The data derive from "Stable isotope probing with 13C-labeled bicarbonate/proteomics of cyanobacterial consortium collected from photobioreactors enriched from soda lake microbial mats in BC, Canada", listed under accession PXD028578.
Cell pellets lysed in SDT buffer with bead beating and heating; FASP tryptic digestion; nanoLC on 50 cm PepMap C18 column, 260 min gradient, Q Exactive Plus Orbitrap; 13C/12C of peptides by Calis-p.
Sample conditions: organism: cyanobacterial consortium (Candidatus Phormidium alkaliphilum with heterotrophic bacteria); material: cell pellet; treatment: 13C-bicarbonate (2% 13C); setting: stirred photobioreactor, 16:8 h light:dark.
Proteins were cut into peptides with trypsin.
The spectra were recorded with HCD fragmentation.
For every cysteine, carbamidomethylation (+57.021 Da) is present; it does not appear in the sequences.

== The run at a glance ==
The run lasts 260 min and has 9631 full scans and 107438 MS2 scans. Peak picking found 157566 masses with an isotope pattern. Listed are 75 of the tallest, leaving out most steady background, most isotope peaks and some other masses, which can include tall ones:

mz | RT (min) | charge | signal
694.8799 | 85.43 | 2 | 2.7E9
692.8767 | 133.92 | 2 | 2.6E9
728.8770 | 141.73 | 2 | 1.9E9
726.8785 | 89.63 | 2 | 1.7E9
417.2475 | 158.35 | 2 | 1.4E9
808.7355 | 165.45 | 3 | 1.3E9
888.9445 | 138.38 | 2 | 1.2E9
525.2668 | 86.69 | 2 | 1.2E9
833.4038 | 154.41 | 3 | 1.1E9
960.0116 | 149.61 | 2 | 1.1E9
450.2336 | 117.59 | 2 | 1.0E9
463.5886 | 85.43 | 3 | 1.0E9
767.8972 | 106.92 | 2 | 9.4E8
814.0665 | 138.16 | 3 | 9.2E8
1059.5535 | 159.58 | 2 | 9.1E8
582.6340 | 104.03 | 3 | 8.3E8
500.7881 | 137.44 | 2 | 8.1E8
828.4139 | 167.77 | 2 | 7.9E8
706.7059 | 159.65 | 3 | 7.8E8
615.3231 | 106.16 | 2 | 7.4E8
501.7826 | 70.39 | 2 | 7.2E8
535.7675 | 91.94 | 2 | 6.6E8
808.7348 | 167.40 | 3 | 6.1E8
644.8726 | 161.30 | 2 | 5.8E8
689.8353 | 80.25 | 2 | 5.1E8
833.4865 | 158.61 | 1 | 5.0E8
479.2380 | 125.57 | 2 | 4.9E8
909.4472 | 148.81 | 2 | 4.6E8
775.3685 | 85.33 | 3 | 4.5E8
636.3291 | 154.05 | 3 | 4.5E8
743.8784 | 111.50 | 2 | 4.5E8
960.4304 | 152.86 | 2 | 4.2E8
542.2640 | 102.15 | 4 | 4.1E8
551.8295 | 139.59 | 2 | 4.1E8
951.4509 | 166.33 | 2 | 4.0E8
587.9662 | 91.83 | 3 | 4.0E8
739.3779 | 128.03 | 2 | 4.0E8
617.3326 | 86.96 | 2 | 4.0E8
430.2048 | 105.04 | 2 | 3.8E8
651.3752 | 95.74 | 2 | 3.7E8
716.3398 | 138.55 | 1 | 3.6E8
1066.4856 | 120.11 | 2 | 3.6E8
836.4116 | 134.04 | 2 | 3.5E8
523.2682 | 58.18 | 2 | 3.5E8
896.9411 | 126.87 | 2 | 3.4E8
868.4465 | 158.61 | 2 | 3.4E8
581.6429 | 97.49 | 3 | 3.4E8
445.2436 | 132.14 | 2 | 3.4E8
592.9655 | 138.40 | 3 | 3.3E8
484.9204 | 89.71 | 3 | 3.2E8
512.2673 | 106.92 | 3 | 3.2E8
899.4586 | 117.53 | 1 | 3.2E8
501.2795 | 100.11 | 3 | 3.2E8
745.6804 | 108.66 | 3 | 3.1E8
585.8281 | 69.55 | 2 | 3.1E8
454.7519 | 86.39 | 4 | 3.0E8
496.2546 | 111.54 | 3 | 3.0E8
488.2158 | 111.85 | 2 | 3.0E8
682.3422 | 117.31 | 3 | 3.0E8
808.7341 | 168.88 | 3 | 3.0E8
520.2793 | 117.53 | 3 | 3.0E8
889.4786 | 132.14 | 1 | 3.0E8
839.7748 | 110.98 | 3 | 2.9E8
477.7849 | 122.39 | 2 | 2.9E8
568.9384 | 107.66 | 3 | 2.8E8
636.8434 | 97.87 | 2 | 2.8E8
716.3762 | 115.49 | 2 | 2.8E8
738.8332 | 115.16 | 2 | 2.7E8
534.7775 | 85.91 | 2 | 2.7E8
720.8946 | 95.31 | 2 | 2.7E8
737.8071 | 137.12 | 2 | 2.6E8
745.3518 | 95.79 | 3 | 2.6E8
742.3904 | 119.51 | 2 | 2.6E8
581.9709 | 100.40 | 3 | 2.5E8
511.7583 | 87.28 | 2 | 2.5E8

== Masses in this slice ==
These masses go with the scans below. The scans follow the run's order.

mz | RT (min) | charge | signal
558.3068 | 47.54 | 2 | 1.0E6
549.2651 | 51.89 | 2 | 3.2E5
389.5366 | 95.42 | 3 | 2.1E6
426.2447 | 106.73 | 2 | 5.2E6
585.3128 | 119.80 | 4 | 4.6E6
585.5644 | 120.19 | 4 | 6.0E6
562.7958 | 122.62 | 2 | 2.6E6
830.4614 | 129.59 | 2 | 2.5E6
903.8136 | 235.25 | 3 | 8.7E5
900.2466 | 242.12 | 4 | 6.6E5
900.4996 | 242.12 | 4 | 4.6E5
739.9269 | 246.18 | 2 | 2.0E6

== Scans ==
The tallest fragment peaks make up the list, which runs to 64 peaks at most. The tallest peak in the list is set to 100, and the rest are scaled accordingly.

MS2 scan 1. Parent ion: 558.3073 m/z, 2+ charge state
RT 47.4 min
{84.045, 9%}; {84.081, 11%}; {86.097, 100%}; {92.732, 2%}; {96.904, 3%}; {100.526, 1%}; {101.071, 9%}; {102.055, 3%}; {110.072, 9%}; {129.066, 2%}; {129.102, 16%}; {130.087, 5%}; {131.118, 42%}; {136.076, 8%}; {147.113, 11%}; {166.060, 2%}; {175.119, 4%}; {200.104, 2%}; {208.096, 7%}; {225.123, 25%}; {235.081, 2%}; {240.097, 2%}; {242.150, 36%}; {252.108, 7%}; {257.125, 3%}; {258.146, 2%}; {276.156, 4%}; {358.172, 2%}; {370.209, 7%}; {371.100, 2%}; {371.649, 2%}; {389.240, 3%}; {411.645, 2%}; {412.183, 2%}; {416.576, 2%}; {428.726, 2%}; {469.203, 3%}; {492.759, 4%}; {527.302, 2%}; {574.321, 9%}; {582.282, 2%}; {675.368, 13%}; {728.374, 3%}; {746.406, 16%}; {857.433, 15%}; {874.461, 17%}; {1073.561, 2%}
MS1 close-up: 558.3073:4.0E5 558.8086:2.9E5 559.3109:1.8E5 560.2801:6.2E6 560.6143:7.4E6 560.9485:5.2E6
Rank 1: LQQATGQLEK
Match confidence: 0.99
Peak identities:
| m/z | ion |
|---|---|
| 84.045 | immonium E-H2O |
| 84.081 | immonium K-NH3 |
| 86.097 | immonium L/I |
| 101.071 | immonium Q |
| 102.055 | immonium E |
| 129.102 | y1-H2O |
| 130.087 | y1-NH3 |
| 147.113 | y1 |
| 200.104 | internal QA |
| 225.123 | b2-NH3 |
| 242.150 | b2 |
| 257.125 | internal QQ |
| 258.146 | y2-H2O |
| 276.156 | y2 |
| 358.172 | internal QATG |
| 370.209 | b3 |
| 389.240 | y3 |
| 428.726 | y8-H2O(2+) |
| 492.759 | y9-H2O(2+) |
| 574.321 | y5 |
| 582.282 | b6-NH3 |
| 675.368 | y6 |
| 746.406 | y7 |
| 857.433 | y8-NH3 |
| 874.461 | y8 |

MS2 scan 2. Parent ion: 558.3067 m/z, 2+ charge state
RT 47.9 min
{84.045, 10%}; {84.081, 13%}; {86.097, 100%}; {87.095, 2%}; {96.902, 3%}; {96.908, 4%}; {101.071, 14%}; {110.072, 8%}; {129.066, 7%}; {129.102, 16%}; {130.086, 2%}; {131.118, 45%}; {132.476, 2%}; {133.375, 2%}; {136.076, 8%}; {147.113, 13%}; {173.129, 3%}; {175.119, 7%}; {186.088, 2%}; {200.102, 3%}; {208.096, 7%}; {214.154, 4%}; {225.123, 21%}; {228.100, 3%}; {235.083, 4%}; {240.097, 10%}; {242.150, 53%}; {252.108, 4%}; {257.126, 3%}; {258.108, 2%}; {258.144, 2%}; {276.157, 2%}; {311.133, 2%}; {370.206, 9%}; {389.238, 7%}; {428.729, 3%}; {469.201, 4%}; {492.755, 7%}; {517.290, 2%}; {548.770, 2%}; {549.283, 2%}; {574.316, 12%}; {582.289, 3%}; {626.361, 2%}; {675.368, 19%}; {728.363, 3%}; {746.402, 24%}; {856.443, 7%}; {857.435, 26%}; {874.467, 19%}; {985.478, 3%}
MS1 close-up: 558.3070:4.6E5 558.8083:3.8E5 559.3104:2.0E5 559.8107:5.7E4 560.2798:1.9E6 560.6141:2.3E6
Same precursor as scan 1. Recurring here: that scan's b3, y1, y2, y3, y5, y6, y7 and y8.
Rank 1: LQQATGQLEK
Match confidence: 0.99
Peak identities:
| m/z | ion |
|---|---|
| 84.045 | immonium E-H2O |
| 84.081 | immonium K-NH3 |
| 86.097 | immonium L/I |
| 101.071 | immonium Q |
| 129.102 | y1-H2O |
| 130.086 | y1-NH3 |
| 147.113 | y1 |
| 186.088 | internal GQ |
| 200.102 | internal QA |
| 214.154 | a2 |
| 225.123 | b2-NH3 |
| 242.150 | b2 |
| 257.126 | internal QQ |
| 258.144 | y2-H2O |
| 276.157 | y2 |
| 370.206 | b3 |
| 389.238 | y3 |
| 428.729 | y8-H2O(2+) |
| 492.755 | y9-H2O(2+) |
| 517.290 | y4 |
| 574.316 | y5 |
| 582.289 | b6-NH3 |
| 675.368 | y6 |
| 746.402 | y7 |
| 856.443 | y8-H2O |
| 857.435 | y8-NH3 |
| 874.467 | y8 |
| 985.478 | y9-NH3 |

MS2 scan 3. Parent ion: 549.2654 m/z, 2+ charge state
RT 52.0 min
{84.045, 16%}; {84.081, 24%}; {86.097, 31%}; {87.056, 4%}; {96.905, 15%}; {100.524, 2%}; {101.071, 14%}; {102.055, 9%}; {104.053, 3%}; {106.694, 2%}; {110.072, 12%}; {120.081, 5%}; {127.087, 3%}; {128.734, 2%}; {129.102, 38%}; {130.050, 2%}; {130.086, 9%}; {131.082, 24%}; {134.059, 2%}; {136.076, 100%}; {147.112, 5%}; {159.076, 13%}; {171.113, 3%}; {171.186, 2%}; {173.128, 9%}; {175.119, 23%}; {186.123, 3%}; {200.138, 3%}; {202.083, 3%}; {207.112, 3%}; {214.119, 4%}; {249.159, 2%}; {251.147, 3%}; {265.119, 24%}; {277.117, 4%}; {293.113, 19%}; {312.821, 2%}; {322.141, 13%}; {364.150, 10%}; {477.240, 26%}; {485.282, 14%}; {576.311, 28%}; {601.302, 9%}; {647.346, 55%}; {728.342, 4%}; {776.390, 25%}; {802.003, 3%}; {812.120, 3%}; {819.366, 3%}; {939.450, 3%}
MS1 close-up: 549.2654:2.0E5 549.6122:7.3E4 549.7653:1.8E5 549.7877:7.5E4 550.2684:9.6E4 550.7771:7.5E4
Rank 1: SAYEAVTNSR
Match confidence: 0.99
Peak identities:
| m/z | ion |
|---|---|
| 84.045 | immonium E-H2O |
| 87.056 | immonium N |
| 102.055 | immonium E |
| 131.082 | a2 |
| 136.076 | immonium Y |
| 159.076 | b2 |
| 171.113 | internal AV |
| 175.119 | y1 |
| 202.083 | internal NS |
| 265.119 | internal YE-CO |
| 293.113 | internal YE |
| 322.141 | b3 |
| 364.150 | internal AYE |
| 477.240 | y4 |
| 576.311 | y5 |
| 647.346 | y6 |
| 776.390 | y7 |
| 939.450 | y8 |

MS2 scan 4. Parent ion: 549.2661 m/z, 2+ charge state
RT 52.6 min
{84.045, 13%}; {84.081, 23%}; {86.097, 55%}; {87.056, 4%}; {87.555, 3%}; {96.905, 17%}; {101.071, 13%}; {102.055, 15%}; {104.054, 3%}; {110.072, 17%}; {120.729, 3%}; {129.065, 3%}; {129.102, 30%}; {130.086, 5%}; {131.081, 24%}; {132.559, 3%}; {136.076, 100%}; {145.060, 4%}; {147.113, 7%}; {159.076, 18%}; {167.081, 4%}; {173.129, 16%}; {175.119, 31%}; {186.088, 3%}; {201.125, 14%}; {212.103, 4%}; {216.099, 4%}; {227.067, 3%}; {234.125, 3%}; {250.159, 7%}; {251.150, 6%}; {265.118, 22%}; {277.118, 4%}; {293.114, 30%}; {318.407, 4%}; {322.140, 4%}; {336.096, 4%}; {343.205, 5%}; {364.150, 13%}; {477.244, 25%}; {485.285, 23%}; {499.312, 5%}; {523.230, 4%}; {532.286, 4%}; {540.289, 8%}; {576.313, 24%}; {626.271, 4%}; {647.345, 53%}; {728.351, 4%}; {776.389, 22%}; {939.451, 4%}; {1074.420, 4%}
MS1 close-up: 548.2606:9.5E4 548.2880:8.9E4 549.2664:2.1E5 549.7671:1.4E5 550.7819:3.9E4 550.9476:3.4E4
The same precursor as scan 3. Recurring here: that scan's b2, b3, y1, y4, y5, y6, y7 and y8.
Rank 1: SAYEAVTNSR
Match confidence: 0.99
Peak identities:
| m/z | ion |
|---|---|
| 84.045 | immonium E-H2O |
| 87.056 | immonium N |
| 102.055 | immonium E |
| 131.081 | a2 |
| 136.076 | immonium Y |
| 159.076 | b2 |
| 173.129 | internal VT-CO |
| 175.119 | y1 |
| 201.125 | internal VT |
| 216.099 | internal TN |
| 265.118 | internal YE-CO |
| 293.114 | internal YE |
| 322.140 | b3 |
| 364.150 | internal AYE |
| 477.244 | y4 |
| 576.313 | y5 |
| 647.345 | y6 |
| 776.389 | y7 |
| 939.451 | y8 |

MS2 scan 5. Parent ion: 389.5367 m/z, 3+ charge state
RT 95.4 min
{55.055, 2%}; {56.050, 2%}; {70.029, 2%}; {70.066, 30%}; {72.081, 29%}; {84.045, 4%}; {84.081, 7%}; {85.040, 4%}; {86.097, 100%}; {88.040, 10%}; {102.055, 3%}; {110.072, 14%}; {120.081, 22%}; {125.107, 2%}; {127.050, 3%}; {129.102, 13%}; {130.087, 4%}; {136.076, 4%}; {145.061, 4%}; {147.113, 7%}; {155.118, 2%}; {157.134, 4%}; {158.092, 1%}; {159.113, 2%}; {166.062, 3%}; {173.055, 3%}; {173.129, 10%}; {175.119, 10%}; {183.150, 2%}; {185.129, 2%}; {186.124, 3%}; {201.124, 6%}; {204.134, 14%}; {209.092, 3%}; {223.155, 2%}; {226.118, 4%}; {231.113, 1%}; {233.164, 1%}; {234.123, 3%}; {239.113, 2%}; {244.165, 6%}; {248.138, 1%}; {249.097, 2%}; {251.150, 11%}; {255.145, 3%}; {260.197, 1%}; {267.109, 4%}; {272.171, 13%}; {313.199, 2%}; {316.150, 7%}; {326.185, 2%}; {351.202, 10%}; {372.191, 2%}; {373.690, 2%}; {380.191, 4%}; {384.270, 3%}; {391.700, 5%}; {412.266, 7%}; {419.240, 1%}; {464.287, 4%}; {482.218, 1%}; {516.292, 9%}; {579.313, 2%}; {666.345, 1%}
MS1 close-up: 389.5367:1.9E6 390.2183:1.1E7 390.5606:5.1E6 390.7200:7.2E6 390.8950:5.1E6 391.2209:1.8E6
Rank 1: DGVLHEPFPR
Match confidence: 0.99
Peak identities:
| m/z | ion |
|---|---|
| 70.066 | immonium P |
| 72.081 | immonium V |
| 84.045 | immonium E-H2O |
| 86.097 | immonium L/I |
| 88.040 | a1 |
| 102.055 | immonium E |
| 110.072 | immonium H |
| 120.081 | immonium F |
| 145.061 | a2 |
| 158.092 | y1-NH3 |
| 173.055 | b2 |
| 175.119 | y1 |
| 223.155 | internal LH-CO |
| 239.113 | internal HE-CO |
| 249.097 | internal HE-H2O |
| 251.150 | internal LH |
| 255.145 | y2-NH3 |
| 267.109 | internal HE |
| 272.171 | y2 |
| 380.191 | internal LHE |
| 391.700 | y6(2+) |
| 419.240 | y3 |
| 516.292 | y4 |
Looks chimeric with: LSDLFGK (2+, m/z 390.22): y1 147.113, b2 201.124, y2 204.134, b3 316.150, y3 351.202, y4 464.287, y5 579.313, y6 666.345

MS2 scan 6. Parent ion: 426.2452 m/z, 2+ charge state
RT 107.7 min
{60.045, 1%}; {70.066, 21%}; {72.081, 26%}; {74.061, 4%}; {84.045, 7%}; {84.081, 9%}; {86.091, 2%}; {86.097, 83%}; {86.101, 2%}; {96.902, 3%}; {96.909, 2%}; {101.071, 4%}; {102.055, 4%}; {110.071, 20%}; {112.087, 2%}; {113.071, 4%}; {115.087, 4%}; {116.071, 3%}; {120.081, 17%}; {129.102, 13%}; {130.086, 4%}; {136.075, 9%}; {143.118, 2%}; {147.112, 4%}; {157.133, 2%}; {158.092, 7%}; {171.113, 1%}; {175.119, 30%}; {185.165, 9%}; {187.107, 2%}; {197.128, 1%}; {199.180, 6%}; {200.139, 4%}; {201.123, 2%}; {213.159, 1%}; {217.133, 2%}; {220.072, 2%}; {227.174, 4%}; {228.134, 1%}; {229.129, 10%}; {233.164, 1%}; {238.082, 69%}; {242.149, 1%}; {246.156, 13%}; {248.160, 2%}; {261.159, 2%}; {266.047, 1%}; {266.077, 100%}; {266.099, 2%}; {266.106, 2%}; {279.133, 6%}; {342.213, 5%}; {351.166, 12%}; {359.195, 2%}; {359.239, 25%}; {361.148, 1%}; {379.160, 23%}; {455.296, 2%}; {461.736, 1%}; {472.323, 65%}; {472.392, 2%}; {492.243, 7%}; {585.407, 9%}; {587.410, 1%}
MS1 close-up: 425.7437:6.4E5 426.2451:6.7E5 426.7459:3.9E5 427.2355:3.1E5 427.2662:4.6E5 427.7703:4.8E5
Rank 1: unknown

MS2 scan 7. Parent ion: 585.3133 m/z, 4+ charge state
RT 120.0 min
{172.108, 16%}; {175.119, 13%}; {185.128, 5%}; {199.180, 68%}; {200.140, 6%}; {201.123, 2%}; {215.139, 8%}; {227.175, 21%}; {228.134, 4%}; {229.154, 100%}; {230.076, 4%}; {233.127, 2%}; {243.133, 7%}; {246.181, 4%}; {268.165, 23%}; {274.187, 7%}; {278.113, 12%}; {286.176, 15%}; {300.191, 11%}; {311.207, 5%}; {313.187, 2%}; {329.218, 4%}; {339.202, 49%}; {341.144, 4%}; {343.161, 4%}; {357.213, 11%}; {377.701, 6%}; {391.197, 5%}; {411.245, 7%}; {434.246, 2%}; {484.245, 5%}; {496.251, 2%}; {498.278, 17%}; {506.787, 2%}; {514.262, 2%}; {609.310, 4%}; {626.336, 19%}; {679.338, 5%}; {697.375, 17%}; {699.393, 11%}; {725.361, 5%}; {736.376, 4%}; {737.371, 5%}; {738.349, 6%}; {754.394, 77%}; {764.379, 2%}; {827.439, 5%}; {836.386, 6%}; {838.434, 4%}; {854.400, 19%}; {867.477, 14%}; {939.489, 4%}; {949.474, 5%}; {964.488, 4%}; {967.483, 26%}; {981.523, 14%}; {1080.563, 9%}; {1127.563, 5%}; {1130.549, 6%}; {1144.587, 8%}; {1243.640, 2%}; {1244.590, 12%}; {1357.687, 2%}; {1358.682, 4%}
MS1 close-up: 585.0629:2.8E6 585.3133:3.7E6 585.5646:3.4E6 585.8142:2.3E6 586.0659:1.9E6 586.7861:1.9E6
Rank 1: ILEEVRPNEIYNLGAQSHVR as its M+1 isotope
Match confidence: 0.99
Peak identities:
| m/z | ion |
|---|---|
| 175.119 | y1 |
| 199.180 | a2 |
| 200.140 | internal NL-CO |
| 215.139 | internal LE-CO |
| 227.175 | b2 |
| 228.134 | internal NL |
| 233.127 | y6(3+) |
| 243.133 | internal LE |
| 274.187 | y2 |
| 278.113 | internal YN |
| 341.144 | internal PNE |
| 377.701 | y7(2+) |
| 391.197 | internal IYN |
| 411.245 | y3 |
| 434.246 | y8(2+) |
| 498.278 | y4 |
| 514.262 | internal EEVR |
| 609.310 | y5-NH3 |
| 626.336 | y5 |
| 697.375 | y6 |
| 737.371 | y7-NH3 |
| 754.394 | y7 |
| 867.477 | y8 |
| 964.488 | y9-NH3 |
| 981.523 | y9 |
| 1080.563 | b9 |
| 1127.563 | y10-NH3 |
| 1144.587 | y10 |

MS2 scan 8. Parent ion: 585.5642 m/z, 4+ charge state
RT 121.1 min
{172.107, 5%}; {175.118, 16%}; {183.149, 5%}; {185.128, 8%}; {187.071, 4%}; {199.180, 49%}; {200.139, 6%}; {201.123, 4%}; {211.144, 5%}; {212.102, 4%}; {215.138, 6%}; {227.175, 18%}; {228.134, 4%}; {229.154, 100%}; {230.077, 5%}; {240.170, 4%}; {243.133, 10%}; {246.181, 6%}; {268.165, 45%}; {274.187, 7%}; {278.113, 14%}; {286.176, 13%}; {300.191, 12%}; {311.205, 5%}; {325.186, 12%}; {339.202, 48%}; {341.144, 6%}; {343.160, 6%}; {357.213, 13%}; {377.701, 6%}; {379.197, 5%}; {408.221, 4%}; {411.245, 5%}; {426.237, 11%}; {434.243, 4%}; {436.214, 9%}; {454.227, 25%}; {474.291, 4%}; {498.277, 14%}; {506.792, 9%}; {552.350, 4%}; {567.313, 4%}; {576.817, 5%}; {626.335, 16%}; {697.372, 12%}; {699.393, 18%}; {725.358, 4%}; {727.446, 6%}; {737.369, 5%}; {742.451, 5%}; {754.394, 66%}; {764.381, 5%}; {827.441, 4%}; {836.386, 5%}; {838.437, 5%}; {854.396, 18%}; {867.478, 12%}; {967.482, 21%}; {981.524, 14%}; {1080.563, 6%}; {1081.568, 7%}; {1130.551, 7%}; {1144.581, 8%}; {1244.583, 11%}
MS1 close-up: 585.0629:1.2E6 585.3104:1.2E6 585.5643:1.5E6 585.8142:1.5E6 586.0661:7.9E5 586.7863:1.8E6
Rank 1: ILEEVRPNEIYNLGAQSHVR as its M+2 isotope
Match confidence: 0.98
Peak identities:
| m/z | ion |
|---|---|
| 175.118 | y1 |
| 199.180 | a2 |
| 227.175 | b2 |
| 274.187 | y2 |
| 341.144 | internal PNE |
| 377.701 | y7(2+) |
| 411.245 | y3 |
| 434.243 | y8(2+) |
| 454.227 | internal PNEI |
| 498.277 | y4 |
| 626.335 | y5 |
| 697.372 | y6 |
| 737.369 | y7-NH3 |
| 754.394 | y7 |
| 867.478 | y8 |
| 981.524 | y9 |
| 1080.563 | b9 |
| 1081.568 | b9 M+1 |
| 1144.581 | y10 |

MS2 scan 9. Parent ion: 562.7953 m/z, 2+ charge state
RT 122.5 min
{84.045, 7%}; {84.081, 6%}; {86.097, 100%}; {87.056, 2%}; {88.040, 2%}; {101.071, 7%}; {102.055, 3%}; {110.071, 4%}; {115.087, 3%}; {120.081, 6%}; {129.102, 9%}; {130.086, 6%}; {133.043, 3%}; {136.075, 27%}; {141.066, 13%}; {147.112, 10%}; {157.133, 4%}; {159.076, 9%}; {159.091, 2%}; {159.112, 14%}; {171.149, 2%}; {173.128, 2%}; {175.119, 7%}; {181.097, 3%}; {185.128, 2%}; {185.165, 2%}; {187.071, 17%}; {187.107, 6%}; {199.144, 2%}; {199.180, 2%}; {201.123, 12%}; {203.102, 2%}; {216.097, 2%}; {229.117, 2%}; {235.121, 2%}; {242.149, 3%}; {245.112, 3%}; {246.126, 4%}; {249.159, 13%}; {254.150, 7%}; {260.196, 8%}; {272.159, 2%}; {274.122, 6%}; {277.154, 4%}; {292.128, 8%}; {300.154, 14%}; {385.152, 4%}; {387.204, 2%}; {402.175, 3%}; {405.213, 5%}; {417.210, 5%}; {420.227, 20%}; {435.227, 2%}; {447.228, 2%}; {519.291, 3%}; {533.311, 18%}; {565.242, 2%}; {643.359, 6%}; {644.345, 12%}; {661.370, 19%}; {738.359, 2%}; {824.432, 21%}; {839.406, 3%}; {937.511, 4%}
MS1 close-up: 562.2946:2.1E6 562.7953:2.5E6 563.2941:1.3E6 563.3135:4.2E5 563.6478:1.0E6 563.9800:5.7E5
Rank 1: ADLYQICLK as its M+1 isotope
Match confidence: 0.99
Peak identities:
| m/z | ion |
|---|---|
| 84.045 | immonium Q-NH3 |
| 84.081 | immonium K-NH3 |
| 86.097 | immonium L/I |
| 88.040 | immonium D |
| 101.071 | immonium Q |
| 129.102 | y1-H2O |
| 130.086 | y1-NH3 |
| 133.043 | immonium C(cam) |
| 136.075 | immonium Y |
| 147.112 | y1 |
| 159.076 | a2 |
| 187.071 | b2 |
| 201.123 | internal DL-CO |
| 229.117 | internal DL |
| 242.149 | internal QI |
| 246.126 | internal IC-CO |
| 249.159 | internal LY-CO |
| 260.196 | y2 |
| 272.159 | a3 |
| 274.122 | internal IC |
| 277.154 | internal LY |
| 292.128 | internal YQ |
| 300.154 | b3 |
| 387.204 | internal ICL |
| 405.213 | internal LYQ |
| 420.227 | y3 |
| 533.311 | y4 |
| 565.242 | internal YQIC |
| 644.345 | y5-NH3 |
| 661.370 | y5 |
| 824.432 | y6 |
| 937.511 | y7 |

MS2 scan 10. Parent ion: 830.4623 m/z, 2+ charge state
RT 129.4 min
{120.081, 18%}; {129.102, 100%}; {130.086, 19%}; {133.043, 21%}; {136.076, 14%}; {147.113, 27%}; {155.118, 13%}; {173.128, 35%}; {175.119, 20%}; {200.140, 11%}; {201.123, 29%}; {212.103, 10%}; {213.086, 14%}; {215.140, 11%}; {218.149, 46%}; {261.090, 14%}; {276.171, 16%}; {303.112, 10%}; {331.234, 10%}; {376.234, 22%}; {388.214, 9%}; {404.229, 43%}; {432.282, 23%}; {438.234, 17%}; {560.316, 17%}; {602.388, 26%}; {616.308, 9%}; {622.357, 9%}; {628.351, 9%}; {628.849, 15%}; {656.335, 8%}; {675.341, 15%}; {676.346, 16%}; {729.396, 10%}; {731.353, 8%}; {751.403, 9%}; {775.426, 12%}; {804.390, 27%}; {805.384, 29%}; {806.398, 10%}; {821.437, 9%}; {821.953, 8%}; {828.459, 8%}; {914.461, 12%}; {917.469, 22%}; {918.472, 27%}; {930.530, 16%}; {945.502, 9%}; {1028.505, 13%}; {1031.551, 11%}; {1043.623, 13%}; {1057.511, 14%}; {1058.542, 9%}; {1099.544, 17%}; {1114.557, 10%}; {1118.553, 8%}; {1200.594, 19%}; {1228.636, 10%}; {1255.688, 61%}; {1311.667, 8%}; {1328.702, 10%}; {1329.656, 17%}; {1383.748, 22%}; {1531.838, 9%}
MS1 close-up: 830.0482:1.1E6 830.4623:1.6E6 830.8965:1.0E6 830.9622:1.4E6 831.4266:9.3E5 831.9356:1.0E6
Rank 1: KFGAPDIVNDGITIAK as its M+1 isotope
Match confidence: 0.99
Peak identities:
| m/z | ion |
|---|---|
| 120.081 | immonium F |
| 129.102 | y1-H2O |
| 130.086 | y1-NH3 |
| 147.113 | y1 |
| 200.140 | y2-H2O |
| 201.123 | y2-NH3 |
| 213.086 | internal PD |
| 215.140 | internal IT |
| 218.149 | y2 |
| 276.171 | b2 |
| 331.234 | y3 |
| 376.234 | a4 |
| 404.229 | b4 |
| 432.282 | y4 |
| 602.388 | y6 |
| 616.308 | b6 |
| 628.351 | y12(2+) |
| 628.849 | y12(2+) M+1 |
| 656.335 | b13-NH3(2+) |
| 729.396 | b7 |
| 821.437 | p-NH3(2+) |
| 828.459 | b8 |
| 930.530 | y9 |
| 1043.623 | y10 |
| 1114.557 | b11 |
| 1255.688 | y12 |
| 1311.667 | b13-NH3 |
| 1328.702 | b13 |
| 1383.748 | y14 |

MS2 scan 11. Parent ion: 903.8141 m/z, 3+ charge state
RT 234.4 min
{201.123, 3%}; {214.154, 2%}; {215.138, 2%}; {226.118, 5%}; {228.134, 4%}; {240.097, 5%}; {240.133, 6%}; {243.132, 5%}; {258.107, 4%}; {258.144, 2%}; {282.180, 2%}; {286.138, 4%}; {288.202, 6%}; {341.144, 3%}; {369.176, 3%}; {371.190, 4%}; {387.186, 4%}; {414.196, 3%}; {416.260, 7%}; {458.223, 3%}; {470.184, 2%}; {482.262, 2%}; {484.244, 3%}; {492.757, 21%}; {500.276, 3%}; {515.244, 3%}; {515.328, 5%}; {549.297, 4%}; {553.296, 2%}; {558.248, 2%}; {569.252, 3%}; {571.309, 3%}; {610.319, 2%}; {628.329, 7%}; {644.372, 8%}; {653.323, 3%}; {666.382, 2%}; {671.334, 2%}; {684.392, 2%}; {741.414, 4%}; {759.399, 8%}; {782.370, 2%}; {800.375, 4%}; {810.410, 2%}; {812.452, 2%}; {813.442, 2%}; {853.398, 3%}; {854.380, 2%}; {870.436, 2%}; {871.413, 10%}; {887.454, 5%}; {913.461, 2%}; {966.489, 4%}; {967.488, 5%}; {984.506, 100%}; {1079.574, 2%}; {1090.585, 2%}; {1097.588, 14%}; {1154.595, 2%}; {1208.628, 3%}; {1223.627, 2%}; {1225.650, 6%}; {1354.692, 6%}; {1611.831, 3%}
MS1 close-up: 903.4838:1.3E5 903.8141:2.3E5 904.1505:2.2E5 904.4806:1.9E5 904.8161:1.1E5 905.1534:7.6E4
Rank 1: ADVQGSVEAILTALNQLPQDQ[Deamidated]VQLR as its M+2 isotope
Match confidence: 0.85
Peak identities:
| m/z | ion |
|---|---|
| 215.138 | internal LT |
| 226.118 | internal PQ |
| 228.134 | internal VQ |
| 258.144 | a3 |
| 286.138 | b3 |
| 288.202 | y2 |
| 341.144 | internal PQD |
| 387.186 | internal SVEA |
| 414.196 | b4 |
| 416.260 | y3 |
| 470.184 | internal PQDQ[Deamidated] |
| 484.244 | y8-NH3(2+) |
| 492.757 | y8(2+) |
| 515.328 | y4 |
| 549.297 | y9(2+) |
| 558.248 | b6 |
| 569.252 | internal PQDQ[Deamidated]V |
| 644.372 | y5 |
| 759.399 | y6 |
| 870.436 | y7-NH3 |
| 887.454 | y7 |
| 966.489 | y8-H2O |
| 967.488 | y8-NH3 |
| 984.506 | y8 |
| 1079.574 | y9-H2O |
| 1097.588 | y9 |
| 1208.628 | y10-NH3 |
| 1225.650 | y10 |

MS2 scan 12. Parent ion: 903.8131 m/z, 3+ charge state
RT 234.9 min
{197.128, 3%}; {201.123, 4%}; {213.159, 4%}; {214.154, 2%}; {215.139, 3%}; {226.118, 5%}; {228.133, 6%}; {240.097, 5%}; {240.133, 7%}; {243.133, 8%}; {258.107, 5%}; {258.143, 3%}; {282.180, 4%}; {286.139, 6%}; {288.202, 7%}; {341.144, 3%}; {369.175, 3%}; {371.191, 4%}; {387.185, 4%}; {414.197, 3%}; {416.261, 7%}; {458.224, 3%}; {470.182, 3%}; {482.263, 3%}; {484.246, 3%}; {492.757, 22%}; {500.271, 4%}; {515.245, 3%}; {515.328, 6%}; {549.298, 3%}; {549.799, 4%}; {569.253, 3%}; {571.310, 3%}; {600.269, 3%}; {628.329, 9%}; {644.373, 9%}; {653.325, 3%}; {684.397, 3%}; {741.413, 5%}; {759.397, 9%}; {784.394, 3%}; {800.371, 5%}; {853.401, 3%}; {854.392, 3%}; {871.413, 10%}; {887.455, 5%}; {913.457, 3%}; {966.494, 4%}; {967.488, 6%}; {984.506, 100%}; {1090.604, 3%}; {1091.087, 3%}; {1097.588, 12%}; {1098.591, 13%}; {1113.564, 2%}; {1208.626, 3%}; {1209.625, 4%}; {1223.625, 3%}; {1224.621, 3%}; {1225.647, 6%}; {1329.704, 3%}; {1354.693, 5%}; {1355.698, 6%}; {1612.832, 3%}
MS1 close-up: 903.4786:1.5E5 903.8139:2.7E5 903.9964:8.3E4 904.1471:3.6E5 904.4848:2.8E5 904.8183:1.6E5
Rank 1: ADVQGSVEAILTALNQLPQDQ[Deamidated]VQLR as its M+2 isotope
Match confidence: 0.70
Peak identities:
| m/z | ion |
|---|---|
| 197.128 | internal LT-H2O |
| 215.139 | internal LT |
| 226.118 | internal PQ |
| 228.133 | internal VQ |
| 258.143 | a3 |
| 286.139 | b3 |
| 288.202 | y2 |
| 341.144 | internal PQD |
| 387.185 | internal SVEA |
| 414.197 | b4 |
| 416.261 | y3 |
| 484.246 | y8-NH3(2+) |
| 492.757 | y8(2+) |
| 515.328 | y4 |
| 549.298 | y9(2+) |
| 549.799 | y9(2+) M+1 |
| 569.253 | internal PQDQ[Deamidated]V |
| 644.373 | y5 |
| 759.397 | y6 |
| 887.455 | y7 |
| 966.494 | y8-H2O |
| 967.488 | y8-NH3 |
| 984.506 | y8 |
| 1097.588 | y9 |
| 1098.591 | y9 M+1 |
| 1208.626 | y10-NH3 |
| 1209.625 | y10-NH3 M+1 |
| 1225.647 | y10 |

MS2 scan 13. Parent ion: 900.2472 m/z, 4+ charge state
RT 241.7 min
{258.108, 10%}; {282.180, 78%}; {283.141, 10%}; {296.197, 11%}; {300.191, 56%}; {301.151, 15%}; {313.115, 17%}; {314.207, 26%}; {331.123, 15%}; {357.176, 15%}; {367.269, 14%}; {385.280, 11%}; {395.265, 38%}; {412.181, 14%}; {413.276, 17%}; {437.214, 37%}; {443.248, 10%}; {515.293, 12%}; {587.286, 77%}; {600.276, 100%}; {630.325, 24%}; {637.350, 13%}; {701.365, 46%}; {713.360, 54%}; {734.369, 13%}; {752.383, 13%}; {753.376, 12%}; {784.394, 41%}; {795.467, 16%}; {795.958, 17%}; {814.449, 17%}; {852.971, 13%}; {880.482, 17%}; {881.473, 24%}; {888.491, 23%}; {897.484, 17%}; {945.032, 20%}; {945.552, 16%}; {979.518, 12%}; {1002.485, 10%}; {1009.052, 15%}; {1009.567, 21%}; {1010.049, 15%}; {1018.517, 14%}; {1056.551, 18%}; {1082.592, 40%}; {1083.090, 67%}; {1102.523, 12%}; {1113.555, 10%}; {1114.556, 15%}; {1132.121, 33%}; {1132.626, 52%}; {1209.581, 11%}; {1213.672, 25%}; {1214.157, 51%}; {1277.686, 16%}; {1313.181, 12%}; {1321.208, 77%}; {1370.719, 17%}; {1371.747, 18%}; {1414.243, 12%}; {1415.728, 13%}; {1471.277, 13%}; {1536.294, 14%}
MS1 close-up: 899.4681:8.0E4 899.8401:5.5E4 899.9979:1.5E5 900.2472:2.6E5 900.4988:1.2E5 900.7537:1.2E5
Rank 1: LVSILENSVSQYVFQLADRPMLLVKDEVYVK as its M+2 isotope
Match confidence: 0.95
Peak identities:
| m/z | ion |
|---|---|
| 282.180 | b3-H2O |
| 283.141 | internal NSV-H2O |
| 296.197 | internal SIL-H2O |
| 300.191 | b3 |
| 301.151 | internal NSV |
| 313.115 | internal ENS-H2O |
| 314.207 | internal SIL |
| 331.123 | internal ENS |
| 357.176 | internal LEN |
| 385.280 | a4 |
| 395.265 | b4-H2O |
| 413.276 | b4 |
| 443.248 | internal SILE |
| 637.350 | y5 |
| 734.369 | y6-H2O |
| 752.383 | y6 |
| 795.467 | y13(2+) |
| 852.971 | y14(2+) |
| 880.482 | y7 |
| 888.491 | y15(2+) |
| 945.032 | y16(2+) |
| 1009.052 | y17(2+) |
| 1082.592 | y18(2+) |
| 1083.090 | y18(2+) M+1 |
| 1132.121 | y19(2+) |
| 1132.626 | y19(2+) M+1 |
| 1213.672 | y20(2+) |
| 1277.686 | y21(2+) |
| 1321.208 | y22(2+) |
| 1370.719 | y23(2+) |
| 1414.243 | y24(2+) |
| 1415.728 | b13-NH3 |
| 1471.277 | y25(2+) |
| 1536.294 | b27-NH3(2+) |

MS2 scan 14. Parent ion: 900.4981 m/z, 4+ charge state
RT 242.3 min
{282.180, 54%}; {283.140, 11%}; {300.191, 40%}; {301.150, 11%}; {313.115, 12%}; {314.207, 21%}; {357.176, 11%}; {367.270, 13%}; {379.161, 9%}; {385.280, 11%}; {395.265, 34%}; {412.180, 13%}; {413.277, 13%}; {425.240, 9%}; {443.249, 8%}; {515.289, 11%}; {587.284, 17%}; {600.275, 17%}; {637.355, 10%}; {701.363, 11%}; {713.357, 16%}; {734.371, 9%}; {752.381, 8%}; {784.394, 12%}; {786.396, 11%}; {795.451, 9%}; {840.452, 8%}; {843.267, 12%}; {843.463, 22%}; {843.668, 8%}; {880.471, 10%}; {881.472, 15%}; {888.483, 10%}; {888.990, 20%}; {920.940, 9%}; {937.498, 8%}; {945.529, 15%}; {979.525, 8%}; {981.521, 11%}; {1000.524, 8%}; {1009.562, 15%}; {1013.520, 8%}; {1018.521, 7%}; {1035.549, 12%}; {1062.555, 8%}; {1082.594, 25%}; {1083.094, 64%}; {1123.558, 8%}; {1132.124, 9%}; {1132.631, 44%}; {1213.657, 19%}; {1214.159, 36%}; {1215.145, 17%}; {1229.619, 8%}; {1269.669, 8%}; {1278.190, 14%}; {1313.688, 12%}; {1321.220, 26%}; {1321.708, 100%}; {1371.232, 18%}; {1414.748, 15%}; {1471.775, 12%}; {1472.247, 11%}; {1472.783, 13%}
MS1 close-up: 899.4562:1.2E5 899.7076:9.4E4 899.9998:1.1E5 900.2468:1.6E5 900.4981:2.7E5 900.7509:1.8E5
Rank 1: LVSILENSVSQYVFQ[Deamidated]LADRPMLLVKDEVYVK as its M+2 isotope
Match confidence: 0.40
Lower-ranked matches: LVSILENSVSQ[Deamidated]YVFQLADRPMLLVKDEVYVK as its M+2 isotope, probability 0.30; LVSILENSVSQYVFQLADRPMLLVKDEVYVK as its M+3 isotope, probability 0.15
Deamidation and a 13C precursor both add about 1 Da.
Peak identities under the best match:
| m/z | ion |
|---|---|
| 282.180 | b3-H2O |
| 283.140 | internal NSV-H2O |
| 300.191 | b3 |
| 301.150 | internal NSV |
| 314.207 | internal SIL |
| 357.176 | internal LEN |
| 379.161 | internal SQY |
| 385.280 | a4 |
| 395.265 | b4-H2O |
| 413.277 | b4 |
| 443.249 | internal SILE |
| 637.355 | y5 |
| 734.371 | y6-H2O |
| 752.381 | y6 |
| 795.451 | y13(2+) |
| 880.471 | y7 |
| 881.472 | y22(3+) |
| 888.483 | y15(2+) |
| 888.990 | y15(2+) M+1 |
| 981.521 | y25(3+) |
| 1009.562 | y17(2+) |
| 1083.094 | y18(2+) |
| 1132.631 | y19(2+) |
| 1214.159 | y20(2+) |
| 1269.669 | y21-NH3(2+) |
| 1278.190 | y21(2+) |
| 1321.708 | y22(2+) |
| 1371.232 | y23(2+) |
| 1414.748 | y24(2+) |
| 1471.775 | y25(2+) |

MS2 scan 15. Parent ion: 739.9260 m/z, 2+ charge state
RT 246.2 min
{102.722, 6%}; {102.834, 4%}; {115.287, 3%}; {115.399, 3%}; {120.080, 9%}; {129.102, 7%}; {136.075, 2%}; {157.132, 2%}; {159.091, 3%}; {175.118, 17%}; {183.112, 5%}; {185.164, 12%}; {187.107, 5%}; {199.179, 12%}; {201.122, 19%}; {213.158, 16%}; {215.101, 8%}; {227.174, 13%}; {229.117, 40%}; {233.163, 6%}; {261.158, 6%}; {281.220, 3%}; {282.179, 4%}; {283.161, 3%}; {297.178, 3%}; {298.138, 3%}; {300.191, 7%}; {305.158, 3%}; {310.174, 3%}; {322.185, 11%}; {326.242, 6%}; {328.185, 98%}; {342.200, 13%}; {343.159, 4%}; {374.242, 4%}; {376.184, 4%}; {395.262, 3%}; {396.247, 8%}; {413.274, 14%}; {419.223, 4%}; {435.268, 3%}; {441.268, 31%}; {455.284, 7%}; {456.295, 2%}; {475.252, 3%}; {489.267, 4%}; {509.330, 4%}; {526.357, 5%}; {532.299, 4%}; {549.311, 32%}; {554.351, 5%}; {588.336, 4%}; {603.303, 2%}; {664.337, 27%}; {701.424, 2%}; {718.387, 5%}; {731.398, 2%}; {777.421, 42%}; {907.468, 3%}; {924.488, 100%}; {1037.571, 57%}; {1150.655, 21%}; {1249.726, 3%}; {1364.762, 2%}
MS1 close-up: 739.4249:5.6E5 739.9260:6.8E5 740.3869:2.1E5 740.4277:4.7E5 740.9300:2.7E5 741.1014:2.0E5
Rank 1: LDVLLFIDNIFR as its M+1 isotope
Match confidence: 0.99
Peak identities:
| m/z | ion |
|---|---|
| 120.080 | immonium F |
| 175.118 | y1 |
| 185.164 | internal VL-CO |
| 187.107 | internal DV-CO |
| 199.179 | internal LL-CO |
| 201.122 | a2 |
| 213.158 | internal VL |
| 215.101 | internal DV |
| 227.174 | internal LL |
| 229.117 | b2 |
| 233.163 | internal LF-CO |
| 261.158 | internal LF |
| 300.191 | a3 |
| 305.158 | y2-NH3 |
| 310.174 | b3-H2O |
| 322.185 | y2 |
| 326.242 | internal VLL |
| 328.185 | b3 |
| 343.159 | internal IDN |
| 374.242 | internal LLF |
| 376.184 | internal FID |
| 413.274 | a4 |
| 435.268 | y3 |
| 441.268 | b4 |
| 489.267 | internal LFID |
| 526.357 | a5 |
| 549.311 | y4 |
| 554.351 | b5 |
| 664.337 | y5 |
| 701.424 | b6 |
| 777.421 | y6 |
| 907.468 | y7-NH3 |
| 924.488 | y7 |
| 1037.571 | y8 |
| 1150.655 | y9 |
| 1249.726 | y10 |

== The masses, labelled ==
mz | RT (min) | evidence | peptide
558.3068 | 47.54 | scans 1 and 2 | LQQATGQLEK
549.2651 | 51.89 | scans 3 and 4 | SAYEAVTNSR
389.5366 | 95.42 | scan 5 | DGVLHEPFPR
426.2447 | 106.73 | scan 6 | unknown
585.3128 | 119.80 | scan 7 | ILEEVRPNEIYNLGAQSHVR as its M+1 isotope
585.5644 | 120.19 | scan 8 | ILEEVRPNEIYNLGAQSHVR as its M+2 isotope
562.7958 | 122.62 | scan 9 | ADLYQICLK as its M+1 isotope
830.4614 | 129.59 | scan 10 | KFGAPDIVNDGITIAK as its M+1 isotope
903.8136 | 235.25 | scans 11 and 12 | ADVQGSVEAILTALNQLPQDQ[Deamidated]VQLR as its M+2 isotope
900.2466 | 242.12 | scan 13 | LVSILENSVSQYVFQLADRPMLLVKDEVYVK as its M+2 isotope
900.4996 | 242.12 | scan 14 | LVSILENSVSQYVFQ[Deamidated]LADRPMLLVKDEVYVK as its M+2 isotope (uncertain)
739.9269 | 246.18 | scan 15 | LDVLLFIDNIFR as its M+1 isotope